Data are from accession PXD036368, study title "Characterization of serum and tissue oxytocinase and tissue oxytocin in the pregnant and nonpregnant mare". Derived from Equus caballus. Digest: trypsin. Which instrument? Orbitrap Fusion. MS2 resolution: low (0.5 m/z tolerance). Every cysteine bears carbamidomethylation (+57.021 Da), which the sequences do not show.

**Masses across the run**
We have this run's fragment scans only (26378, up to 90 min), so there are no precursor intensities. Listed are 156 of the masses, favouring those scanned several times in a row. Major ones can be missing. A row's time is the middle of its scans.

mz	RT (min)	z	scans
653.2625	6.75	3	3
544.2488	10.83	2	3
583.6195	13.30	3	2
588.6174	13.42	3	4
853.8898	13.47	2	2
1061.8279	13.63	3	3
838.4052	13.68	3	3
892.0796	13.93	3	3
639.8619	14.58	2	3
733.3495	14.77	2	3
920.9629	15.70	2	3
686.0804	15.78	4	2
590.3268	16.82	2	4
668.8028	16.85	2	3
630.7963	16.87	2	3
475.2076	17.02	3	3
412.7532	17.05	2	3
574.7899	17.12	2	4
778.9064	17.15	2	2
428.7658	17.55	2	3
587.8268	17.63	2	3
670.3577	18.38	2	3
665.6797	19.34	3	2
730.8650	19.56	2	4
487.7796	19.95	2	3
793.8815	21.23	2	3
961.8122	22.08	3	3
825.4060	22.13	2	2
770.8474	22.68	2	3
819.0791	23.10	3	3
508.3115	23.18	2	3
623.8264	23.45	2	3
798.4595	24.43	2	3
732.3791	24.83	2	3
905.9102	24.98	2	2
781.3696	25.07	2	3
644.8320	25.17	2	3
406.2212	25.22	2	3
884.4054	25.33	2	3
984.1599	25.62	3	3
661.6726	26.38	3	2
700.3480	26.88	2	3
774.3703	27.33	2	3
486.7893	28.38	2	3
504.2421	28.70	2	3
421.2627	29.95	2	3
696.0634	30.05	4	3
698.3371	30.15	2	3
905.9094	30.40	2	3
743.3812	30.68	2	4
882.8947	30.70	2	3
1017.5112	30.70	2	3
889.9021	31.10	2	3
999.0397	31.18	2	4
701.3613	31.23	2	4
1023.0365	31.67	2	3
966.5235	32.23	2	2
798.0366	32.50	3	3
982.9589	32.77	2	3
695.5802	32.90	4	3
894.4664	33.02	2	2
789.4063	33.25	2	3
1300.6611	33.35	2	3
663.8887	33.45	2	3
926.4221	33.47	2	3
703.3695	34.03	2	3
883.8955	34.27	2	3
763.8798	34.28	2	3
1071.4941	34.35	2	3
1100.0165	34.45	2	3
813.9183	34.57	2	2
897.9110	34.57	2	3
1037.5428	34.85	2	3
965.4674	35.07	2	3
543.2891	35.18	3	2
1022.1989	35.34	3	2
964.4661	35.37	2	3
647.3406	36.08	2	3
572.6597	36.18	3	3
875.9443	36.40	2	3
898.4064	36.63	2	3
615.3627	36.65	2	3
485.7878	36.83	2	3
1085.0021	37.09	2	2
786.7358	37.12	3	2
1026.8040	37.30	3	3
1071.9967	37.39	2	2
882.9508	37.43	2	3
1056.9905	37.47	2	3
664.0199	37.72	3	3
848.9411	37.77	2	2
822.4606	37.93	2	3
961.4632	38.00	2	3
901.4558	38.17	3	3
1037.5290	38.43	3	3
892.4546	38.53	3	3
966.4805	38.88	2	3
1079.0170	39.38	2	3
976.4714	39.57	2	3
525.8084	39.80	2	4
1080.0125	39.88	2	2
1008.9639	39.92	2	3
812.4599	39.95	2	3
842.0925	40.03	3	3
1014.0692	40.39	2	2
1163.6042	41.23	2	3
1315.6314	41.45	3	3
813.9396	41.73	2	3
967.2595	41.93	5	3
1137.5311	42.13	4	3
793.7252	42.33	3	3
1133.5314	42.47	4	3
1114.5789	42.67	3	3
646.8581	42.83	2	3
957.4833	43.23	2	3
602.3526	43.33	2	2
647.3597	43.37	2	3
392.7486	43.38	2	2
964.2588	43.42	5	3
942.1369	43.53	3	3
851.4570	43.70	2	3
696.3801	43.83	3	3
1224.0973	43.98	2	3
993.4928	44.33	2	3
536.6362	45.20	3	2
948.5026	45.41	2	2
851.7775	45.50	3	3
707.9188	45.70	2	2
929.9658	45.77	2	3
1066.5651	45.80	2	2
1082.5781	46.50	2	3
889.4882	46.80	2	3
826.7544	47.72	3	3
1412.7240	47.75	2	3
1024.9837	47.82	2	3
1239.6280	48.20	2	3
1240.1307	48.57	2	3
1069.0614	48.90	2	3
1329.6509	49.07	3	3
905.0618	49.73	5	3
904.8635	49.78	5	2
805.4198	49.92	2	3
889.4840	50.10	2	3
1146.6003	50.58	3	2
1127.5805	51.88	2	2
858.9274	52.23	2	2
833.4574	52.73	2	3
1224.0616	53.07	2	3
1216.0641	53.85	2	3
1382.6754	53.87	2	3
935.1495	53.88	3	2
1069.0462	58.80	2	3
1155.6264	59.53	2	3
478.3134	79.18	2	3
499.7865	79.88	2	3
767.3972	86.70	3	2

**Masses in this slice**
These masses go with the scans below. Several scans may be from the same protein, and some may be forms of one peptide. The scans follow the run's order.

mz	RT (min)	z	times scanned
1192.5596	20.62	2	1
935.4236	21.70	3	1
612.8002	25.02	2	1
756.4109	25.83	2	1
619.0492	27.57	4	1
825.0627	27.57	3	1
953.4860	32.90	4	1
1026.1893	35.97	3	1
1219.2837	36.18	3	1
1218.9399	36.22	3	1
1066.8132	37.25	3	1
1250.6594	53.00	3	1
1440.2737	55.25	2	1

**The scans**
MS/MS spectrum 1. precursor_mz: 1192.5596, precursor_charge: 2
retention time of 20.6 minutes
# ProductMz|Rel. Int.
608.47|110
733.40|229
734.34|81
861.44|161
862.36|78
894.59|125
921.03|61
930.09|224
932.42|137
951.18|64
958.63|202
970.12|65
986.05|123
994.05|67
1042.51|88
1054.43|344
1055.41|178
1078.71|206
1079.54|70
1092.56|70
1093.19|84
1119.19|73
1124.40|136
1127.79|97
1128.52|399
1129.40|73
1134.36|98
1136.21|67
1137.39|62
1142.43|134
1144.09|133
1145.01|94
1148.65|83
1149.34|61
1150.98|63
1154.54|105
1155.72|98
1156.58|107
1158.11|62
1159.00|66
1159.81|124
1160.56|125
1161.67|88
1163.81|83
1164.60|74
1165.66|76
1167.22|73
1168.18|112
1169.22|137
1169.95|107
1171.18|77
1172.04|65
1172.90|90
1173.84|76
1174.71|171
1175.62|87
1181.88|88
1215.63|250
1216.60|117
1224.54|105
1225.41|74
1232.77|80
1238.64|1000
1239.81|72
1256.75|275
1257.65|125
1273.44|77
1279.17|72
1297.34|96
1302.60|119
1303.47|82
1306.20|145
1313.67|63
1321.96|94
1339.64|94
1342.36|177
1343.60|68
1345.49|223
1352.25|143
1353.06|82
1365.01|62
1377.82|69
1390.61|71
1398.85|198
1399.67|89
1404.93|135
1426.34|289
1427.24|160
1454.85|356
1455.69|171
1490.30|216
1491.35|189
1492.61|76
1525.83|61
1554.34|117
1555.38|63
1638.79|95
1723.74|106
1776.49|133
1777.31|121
Identified fragments: 1390.61 -> y14+; 1454.85 -> b14+; 1455.69 -> b14+ M+1; 1525.83 -> b15+; 1638.79 -> b16+
What it could be: {"RDPGR[Deamidated]PQEGSSGQTAIPDEGSNK": 0.20, "RDPGRPQ[Deamidated]EGSSGQTAIPDEGSNK": 0.10}
Source protein: Rho guanine nucleotide exchange factor 5 (ARHGEF5, A0A9L0RF05), if the peptide is right

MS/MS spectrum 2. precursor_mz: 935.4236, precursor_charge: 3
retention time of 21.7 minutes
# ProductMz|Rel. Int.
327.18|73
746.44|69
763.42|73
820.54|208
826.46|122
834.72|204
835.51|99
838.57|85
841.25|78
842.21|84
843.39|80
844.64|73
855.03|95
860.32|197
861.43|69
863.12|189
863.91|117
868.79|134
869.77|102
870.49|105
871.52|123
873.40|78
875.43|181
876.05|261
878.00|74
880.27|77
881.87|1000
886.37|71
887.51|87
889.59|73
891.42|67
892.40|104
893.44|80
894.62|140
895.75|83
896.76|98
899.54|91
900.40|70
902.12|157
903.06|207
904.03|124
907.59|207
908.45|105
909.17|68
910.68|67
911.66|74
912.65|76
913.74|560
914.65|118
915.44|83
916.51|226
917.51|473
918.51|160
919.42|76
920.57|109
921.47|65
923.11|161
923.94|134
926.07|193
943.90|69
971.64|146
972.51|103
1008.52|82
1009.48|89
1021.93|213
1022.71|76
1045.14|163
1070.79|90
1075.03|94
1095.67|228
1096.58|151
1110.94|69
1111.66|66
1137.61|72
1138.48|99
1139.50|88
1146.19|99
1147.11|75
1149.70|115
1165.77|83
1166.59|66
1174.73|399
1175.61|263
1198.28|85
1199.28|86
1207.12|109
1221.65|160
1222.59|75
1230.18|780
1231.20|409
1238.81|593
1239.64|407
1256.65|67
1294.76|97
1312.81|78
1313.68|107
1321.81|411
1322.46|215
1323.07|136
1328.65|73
Identified fragments: -
What it could be: unidentified

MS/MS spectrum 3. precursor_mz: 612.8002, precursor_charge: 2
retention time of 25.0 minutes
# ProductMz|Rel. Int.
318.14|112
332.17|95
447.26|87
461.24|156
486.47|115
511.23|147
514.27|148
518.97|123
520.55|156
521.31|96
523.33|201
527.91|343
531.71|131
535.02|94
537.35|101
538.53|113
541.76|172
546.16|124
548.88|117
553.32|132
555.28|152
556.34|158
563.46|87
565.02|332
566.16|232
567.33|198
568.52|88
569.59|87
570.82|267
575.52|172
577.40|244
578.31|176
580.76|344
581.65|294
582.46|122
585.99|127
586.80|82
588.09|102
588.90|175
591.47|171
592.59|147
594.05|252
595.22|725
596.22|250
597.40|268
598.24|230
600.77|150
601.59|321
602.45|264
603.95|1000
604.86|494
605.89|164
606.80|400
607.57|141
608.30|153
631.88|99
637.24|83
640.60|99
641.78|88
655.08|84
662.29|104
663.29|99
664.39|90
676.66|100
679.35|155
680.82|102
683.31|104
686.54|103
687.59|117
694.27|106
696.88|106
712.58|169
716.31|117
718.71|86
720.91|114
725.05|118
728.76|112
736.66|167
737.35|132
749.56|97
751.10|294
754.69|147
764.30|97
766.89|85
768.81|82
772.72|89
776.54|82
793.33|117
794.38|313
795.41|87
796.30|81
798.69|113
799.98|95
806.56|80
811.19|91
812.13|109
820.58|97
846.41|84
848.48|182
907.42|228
Identified fragments: 318.14 -> b3+; 332.17 -> y3+; 461.24 -> y4+; 527.91 -> y9++; 546.16 -> b5+; 603.95 -> prec-H2O++; 608.30 -> y5+; 679.35 -> y6+; 764.30 -> b7+; 794.38 -> y7+; 795.41 -> y7+ M+1; 907.42 -> y8+
What it could be: {"LGM[Oxidation]LDAFEQGK": 0.99}
Source protein: Serpin B8 (SERPINB9, A0A9L0RGU0)

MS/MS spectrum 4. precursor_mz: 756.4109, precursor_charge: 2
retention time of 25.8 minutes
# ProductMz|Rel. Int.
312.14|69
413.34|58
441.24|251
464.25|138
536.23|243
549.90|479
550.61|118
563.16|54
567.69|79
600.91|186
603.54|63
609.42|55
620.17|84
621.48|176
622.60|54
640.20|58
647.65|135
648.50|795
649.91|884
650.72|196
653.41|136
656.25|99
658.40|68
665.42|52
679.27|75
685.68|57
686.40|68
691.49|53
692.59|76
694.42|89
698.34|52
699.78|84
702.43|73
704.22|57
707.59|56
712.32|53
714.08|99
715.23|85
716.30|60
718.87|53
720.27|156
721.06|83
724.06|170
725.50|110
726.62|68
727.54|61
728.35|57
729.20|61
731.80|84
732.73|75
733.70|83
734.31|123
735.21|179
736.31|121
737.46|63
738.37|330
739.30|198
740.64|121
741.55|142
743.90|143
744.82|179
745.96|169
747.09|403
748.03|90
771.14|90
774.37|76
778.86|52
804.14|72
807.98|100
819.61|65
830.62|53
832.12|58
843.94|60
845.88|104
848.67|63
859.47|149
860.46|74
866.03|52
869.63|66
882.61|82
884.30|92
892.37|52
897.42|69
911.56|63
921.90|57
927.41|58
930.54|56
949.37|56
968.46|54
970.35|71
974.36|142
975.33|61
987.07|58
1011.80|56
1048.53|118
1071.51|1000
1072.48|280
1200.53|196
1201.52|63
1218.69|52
Identified fragments: 312.14 -> b3+; 413.34 -> a4+; 441.24 -> b4+; 464.25 -> y4+; 536.23 -> y11++; 600.91 -> y12++; 620.17 -> y6+; 653.41 -> b6+; 747.09 -> prec-H2O++; 859.47 -> y9+; 860.46 -> y9+ M+1; 892.37 -> b9+; 974.36 -> y10+; 975.33 -> y10+ M+1; 1048.53 -> b11+; 1071.51 -> y11+; 1072.48 -> y11+ M+1; 1200.53 -> y12+; 1201.52 -> y12+ M+1; 1218.69 -> b13+
What it could be: {"VLVEPDPAAGVAVM[Oxidation]K": 0.99}
Source protein: Enoyl-CoA delta isomerase 1, mitochondrial (ECI1, A0A9L0T0L9)

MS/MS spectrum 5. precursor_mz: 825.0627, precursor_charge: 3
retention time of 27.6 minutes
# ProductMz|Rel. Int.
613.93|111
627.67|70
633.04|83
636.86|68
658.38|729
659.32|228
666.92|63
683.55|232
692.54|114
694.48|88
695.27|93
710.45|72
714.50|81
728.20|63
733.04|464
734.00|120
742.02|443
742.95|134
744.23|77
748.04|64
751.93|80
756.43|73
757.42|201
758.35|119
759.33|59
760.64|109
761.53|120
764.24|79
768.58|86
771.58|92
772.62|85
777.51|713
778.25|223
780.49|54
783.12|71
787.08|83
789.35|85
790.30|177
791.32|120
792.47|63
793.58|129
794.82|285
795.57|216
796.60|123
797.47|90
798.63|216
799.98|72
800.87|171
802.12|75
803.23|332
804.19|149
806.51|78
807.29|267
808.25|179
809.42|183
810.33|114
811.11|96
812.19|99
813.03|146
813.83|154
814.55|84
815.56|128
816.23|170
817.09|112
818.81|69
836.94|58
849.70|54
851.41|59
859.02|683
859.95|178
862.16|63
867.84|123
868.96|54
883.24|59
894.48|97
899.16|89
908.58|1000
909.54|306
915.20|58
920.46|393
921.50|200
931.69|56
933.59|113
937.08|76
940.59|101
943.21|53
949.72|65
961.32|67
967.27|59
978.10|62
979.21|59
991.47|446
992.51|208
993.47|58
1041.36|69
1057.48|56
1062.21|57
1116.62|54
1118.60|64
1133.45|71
Identified fragments: 658.38 -> y6+; 659.32 -> y6+ M+1; 692.54 -> b12++; 733.04 -> b13-H2O++; 742.02 -> b13++; 757.42 -> y7+; 758.35 -> y7+ M+1; 777.51 -> b14++; 814.55 -> y15++; 859.02 -> b15++; 908.58 -> b16++; 920.46 -> y8+; 921.50 -> y8+ M+1; 961.32 -> b8+; 991.47 -> y9+; 992.51 -> y9+ M+1
What it could be: {"THIQDNHDGTYTVAYVPDLTGR": 0.90}
Source protein: Filamin A (FLNA, F7BH02)

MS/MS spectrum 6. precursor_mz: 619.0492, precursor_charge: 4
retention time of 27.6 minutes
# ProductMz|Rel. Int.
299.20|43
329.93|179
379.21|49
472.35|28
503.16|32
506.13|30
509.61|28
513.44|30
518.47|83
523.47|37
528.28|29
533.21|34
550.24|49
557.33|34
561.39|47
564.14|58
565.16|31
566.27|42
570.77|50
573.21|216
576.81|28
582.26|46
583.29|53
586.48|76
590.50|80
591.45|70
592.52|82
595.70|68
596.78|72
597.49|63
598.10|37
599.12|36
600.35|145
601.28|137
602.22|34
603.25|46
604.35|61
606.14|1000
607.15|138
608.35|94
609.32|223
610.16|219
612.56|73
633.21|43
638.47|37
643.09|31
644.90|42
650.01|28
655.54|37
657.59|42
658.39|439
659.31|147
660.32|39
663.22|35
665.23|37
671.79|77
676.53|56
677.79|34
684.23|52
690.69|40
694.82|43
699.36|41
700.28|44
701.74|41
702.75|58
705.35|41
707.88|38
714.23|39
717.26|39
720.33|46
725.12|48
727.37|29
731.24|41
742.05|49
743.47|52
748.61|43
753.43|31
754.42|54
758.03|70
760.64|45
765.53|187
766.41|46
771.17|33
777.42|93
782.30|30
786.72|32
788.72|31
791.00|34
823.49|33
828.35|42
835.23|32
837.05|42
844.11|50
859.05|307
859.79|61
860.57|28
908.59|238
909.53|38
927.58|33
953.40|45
The same neutral mass as scan 5, at another charge and at about the same time. Recurring here: that scan's b14++, b15++, b16++ and y6+.
Identified fragments: 329.93 -> y6++; 561.39 -> y5+; 573.21 -> b15+++; 606.14 -> b16+++; 658.39 -> y6+; 659.31 -> y6+ M+1; 777.42 -> b14++; 859.05 -> b15++; 908.59 -> b16++
What it could be: {"THIQDNHDGTYTVAYVPDLTGR": 0.99}
Source protein: Filamin A (FLNA, F7BH02)

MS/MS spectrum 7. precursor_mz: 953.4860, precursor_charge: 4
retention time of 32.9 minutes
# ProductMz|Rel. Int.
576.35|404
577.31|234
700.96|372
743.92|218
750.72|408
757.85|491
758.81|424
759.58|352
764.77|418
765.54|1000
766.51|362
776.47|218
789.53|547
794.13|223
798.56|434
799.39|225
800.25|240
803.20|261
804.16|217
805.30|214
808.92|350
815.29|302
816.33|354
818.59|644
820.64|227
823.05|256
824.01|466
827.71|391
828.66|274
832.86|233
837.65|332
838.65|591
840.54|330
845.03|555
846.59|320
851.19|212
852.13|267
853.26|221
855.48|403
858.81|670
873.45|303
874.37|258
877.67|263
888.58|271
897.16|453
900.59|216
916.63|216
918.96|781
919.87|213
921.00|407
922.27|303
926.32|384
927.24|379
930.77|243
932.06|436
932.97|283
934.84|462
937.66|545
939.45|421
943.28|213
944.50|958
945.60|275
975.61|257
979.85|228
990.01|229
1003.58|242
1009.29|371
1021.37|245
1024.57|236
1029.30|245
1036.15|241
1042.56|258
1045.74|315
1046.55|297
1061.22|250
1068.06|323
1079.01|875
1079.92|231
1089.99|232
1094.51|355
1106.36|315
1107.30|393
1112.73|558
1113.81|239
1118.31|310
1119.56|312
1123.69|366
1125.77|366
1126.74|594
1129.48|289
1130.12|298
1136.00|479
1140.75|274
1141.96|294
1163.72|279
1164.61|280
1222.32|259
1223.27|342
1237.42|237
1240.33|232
Identified fragments: 576.35 -> y6+; 776.47 -> b15++; 897.16 -> b17++ or b25+++; 939.45 -> b10+; 975.61 -> y10+; 1130.12 -> y21++; 1223.27 -> b23++; 1237.42 -> y12+
What it could be: {"RAPSVANVGSHCDLSLKIPEISIQDM[Oxidation]TAQVTSPSGK via the M+1 peak": 0.65, "RAPSVANVGSHCDLSLKIP[Oxidation]EISIQDMTAQVTSPSGK via the M+1 peak": 0.10}
Source protein: Filamin A (FLNA, F7BH02), if the peptide is right

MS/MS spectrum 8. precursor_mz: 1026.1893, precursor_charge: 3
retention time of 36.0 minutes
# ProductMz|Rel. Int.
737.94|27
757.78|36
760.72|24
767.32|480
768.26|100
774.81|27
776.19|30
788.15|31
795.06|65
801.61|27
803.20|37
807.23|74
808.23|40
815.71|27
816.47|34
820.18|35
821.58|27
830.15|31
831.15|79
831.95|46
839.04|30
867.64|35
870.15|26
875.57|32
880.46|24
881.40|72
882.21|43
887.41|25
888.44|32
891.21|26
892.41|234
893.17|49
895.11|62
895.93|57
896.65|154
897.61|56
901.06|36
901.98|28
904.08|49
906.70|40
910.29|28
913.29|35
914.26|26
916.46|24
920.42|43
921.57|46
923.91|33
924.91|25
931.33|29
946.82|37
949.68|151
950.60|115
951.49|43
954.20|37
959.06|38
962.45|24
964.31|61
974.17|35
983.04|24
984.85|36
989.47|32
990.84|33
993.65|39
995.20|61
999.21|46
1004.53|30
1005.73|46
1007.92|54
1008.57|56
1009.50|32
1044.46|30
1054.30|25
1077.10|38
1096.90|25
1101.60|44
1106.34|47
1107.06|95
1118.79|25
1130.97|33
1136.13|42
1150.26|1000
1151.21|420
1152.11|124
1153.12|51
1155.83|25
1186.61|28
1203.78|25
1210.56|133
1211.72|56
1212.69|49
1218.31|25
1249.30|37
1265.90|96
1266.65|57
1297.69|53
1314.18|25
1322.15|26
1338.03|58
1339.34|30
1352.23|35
Identified fragments: -
What it could be: no reliable match

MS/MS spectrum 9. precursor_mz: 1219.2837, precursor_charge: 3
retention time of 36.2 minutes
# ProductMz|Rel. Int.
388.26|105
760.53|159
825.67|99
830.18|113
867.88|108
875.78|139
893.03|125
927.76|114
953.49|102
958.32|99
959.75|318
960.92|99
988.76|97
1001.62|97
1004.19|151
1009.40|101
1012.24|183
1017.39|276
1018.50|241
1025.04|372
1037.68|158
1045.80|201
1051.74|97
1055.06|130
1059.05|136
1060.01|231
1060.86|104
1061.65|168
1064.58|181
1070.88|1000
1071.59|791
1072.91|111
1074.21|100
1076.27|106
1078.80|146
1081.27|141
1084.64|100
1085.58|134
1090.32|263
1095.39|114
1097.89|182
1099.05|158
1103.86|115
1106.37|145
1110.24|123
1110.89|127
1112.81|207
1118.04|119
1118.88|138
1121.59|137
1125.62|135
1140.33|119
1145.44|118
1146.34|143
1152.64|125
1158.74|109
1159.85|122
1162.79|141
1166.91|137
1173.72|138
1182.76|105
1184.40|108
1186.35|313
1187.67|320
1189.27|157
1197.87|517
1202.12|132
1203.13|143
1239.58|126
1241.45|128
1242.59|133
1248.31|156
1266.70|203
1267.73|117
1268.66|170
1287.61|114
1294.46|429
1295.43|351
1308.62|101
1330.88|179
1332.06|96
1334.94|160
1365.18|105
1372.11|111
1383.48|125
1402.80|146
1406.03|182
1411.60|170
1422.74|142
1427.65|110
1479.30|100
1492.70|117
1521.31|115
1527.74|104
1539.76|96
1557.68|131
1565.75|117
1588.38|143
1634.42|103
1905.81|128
Identified fragments: 388.26 -> y4+; 875.78 -> b17++; 988.76 -> b19++; 1009.40 -> y19++; 1162.79 -> y33+++; 1173.72 -> y22++; 1266.70 -> b24++; 1287.61 -> y24++; 1308.62 -> b13+; 1539.76 -> b29++; 1557.68 -> y29++; 1565.75 -> y15+
What it could be: {"APSVANVGSHCDLSLKIPEISIQDM[Oxidation]TAQVTSPSGK via the M+2 peak": 0.60}
Source protein: Filamin A (FLNA, F7BH02), if the peptide is right

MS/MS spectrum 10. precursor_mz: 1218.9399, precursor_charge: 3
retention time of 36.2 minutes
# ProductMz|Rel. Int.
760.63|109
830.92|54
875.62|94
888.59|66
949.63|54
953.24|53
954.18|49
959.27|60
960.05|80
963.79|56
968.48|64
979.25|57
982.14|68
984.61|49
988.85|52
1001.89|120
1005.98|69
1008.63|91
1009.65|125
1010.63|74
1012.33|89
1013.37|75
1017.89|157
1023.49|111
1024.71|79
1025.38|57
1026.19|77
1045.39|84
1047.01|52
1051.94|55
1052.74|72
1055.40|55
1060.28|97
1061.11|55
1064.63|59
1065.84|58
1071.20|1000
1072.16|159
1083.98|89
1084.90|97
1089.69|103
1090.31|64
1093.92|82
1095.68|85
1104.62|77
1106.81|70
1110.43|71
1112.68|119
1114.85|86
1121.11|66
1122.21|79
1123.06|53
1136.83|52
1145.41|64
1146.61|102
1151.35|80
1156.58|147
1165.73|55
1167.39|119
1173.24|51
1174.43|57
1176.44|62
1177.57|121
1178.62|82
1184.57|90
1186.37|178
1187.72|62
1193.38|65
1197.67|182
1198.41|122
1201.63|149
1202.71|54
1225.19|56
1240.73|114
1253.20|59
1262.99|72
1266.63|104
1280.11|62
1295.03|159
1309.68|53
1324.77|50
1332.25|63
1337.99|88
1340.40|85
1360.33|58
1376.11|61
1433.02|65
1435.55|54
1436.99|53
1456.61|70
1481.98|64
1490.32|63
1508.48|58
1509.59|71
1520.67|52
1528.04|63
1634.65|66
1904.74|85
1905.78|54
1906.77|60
Identified fragments: -
What it could be: no peptide assigned

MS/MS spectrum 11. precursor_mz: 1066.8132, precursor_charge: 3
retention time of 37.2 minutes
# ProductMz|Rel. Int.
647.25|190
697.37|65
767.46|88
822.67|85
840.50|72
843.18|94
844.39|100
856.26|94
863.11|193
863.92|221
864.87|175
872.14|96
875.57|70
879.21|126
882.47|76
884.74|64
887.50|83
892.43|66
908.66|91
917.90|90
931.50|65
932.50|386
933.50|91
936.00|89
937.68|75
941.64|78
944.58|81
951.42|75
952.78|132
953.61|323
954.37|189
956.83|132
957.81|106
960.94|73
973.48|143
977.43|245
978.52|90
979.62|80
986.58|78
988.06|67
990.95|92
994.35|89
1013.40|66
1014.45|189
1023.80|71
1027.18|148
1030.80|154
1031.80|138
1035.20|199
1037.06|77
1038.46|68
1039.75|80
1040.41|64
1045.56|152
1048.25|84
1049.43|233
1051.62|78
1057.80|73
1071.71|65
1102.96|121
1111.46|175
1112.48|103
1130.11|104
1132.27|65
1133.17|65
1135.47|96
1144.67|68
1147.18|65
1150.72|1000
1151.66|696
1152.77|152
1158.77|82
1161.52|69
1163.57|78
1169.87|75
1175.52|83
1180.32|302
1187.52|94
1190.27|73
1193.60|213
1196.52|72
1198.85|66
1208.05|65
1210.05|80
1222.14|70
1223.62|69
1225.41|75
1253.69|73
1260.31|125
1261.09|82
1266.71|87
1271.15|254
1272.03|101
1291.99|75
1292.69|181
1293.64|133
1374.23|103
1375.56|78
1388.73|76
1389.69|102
Identified fragments: 697.37 -> y13++; 879.21 -> y16++; 953.61 -> b15++; 977.43 -> y9+; 978.52 -> y9+ M+1; 1111.46 -> b18++; 1180.32 -> y21++; 1260.31 -> y22++; 1292.69 -> y12+; 1293.64 -> y12+ M+1; 1388.73 -> y24++
What it could be: {"M[Oxidation]DCQECPEGYRVTYTPM[Oxidation]APGSYLISIK": 0.90}
Source protein: Filamin A (FLNA, F7BH02)

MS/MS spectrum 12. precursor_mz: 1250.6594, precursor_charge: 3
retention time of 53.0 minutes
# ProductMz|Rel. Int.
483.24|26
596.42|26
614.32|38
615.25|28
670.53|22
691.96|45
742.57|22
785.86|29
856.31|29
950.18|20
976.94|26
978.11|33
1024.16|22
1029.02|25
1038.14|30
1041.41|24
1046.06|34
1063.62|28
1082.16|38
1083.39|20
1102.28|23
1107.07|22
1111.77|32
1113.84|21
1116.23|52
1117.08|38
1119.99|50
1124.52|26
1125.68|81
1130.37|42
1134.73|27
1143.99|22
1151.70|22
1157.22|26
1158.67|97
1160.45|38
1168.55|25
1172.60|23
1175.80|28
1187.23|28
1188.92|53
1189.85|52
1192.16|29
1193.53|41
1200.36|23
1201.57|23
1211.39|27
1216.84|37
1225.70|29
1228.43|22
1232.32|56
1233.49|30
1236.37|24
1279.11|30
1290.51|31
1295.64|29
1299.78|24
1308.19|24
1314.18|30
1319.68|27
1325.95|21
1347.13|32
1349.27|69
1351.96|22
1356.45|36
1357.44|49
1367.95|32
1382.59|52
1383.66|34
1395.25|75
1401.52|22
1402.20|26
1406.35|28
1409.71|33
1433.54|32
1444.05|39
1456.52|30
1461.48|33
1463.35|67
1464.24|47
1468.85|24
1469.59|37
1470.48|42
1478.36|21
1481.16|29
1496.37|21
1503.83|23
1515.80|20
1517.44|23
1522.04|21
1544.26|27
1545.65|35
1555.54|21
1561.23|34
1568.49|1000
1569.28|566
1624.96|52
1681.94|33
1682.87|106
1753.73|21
Identified fragments: 483.24 -> b6-H2O+; 614.32 -> b7+; 1124.52 -> b12+; 1125.68 -> b23-H2O++; 1382.59 -> y12+; 1383.66 -> y12+ M+1; 1469.59 -> b15+; 1470.48 -> b15+ M+1; 1568.49 -> y29++; 1681.94 -> y15+; 1682.87 -> y31++
What it could be: {"VGSAADIPINVSETDLSLLTATVVPPSGREEPCLLK via the M+1 peak": 0.35, "VGSAADIPIN[Deamidated]VSETDLSLLTATVVPPSGREEPCLLK": 0.05}
Source protein: Filamin A (FLNA, F7BH02), if the peptide is right

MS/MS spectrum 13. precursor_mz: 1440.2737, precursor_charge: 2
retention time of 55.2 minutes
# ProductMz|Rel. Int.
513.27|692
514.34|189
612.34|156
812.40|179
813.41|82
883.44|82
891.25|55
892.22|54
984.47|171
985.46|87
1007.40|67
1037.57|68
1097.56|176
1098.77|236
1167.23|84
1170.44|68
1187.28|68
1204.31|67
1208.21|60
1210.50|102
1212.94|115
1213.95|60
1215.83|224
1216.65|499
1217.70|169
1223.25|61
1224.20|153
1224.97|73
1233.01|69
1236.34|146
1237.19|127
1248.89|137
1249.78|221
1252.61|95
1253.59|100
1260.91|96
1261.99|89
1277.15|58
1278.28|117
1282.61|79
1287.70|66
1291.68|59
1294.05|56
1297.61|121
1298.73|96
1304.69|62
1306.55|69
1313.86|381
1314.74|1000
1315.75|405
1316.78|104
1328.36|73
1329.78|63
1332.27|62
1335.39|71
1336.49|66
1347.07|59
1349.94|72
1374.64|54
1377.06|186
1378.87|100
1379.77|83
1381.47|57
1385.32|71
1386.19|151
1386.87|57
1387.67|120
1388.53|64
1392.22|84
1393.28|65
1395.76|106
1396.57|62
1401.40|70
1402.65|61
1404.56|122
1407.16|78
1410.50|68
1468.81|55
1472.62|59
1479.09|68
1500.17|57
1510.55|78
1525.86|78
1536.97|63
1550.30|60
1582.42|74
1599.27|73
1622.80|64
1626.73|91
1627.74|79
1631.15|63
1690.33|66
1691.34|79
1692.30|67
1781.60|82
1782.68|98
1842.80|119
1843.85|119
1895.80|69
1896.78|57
Identified fragments: 513.27 -> y5+; 514.34 -> y5+ M+1; 612.34 -> y6+; 812.40 -> y8+; 813.41 -> y8+ M+1; 883.44 -> y9+; 984.47 -> y10+; 985.46 -> y10+ M+1; 1037.57 -> b11+; 1097.56 -> y11+; 1210.50 -> y12+; 1253.59 -> b13+; 1297.61 -> y13+; 1298.73 -> y13+ M+1; 1525.86 -> y15+; 1626.73 -> y16+; 1627.74 -> y16+ M+1; 1782.68 -> b18+; 1842.80 -> y18+; 1843.85 -> y18+ M+1; 1895.80 -> b19+; 1896.78 -> b19+ M+1
What it could be: {"VGSAADIPINVSETDLSLLTATVVPPSGR": 0.90}
Source protein: Filamin A (FLNA, F7BH02)

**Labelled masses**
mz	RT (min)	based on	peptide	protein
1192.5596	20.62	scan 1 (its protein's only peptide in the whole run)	RDPGR[Deamidated]PQEGSSGQTAIPDEGSNK (only a guess)	ARHGEF5, if the peptide is right (rests on one peptide)
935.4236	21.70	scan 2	unlabelled	-
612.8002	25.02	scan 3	LGM[Oxidation]LDAFEQGK	SERPINB9
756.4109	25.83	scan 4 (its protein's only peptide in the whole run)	VLVEPDPAAGVAVM[Oxidation]K	ECI1 (rests on one peptide)
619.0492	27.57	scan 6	THIQDNHDGTYTVAYVPDLTGR	FLNA
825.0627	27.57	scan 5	THIQDNHDGTYTVAYVPDLTGR	FLNA
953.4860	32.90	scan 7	RAPSVANVGSHCDLSLKIPEISIQDM[Oxidation]TAQVTSPSGK via the M+1 peak (uncertain)	FLNA, if the peptide is right
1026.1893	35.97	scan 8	unlabelled	-
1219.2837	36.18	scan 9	APSVANVGSHCDLSLKIPEISIQDM[Oxidation]TAQVTSPSGK via the M+2 peak (uncertain)	FLNA, if the peptide is right
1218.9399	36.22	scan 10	unlabelled	-
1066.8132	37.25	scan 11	M[Oxidation]DCQECPEGYRVTYTPM[Oxidation]APGSYLISIK	FLNA
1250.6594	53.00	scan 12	VGSAADIPINVSETDLSLLTATVVPPSGREEPCLLK via the M+1 peak (only a guess)	FLNA, if the peptide is right
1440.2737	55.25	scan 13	VGSAADIPINVSETDLSLLTATVVPPSGR	FLNA

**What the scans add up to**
- Scans 5, 6, 11 and 13: 3 peptides of Filamin A (FLNA, F7BH02). These scans cover residues 1594-1615, 1965-1993 and 2474-2500 of its 2647 residues. Scans 7, 9 and 12 may belong here too.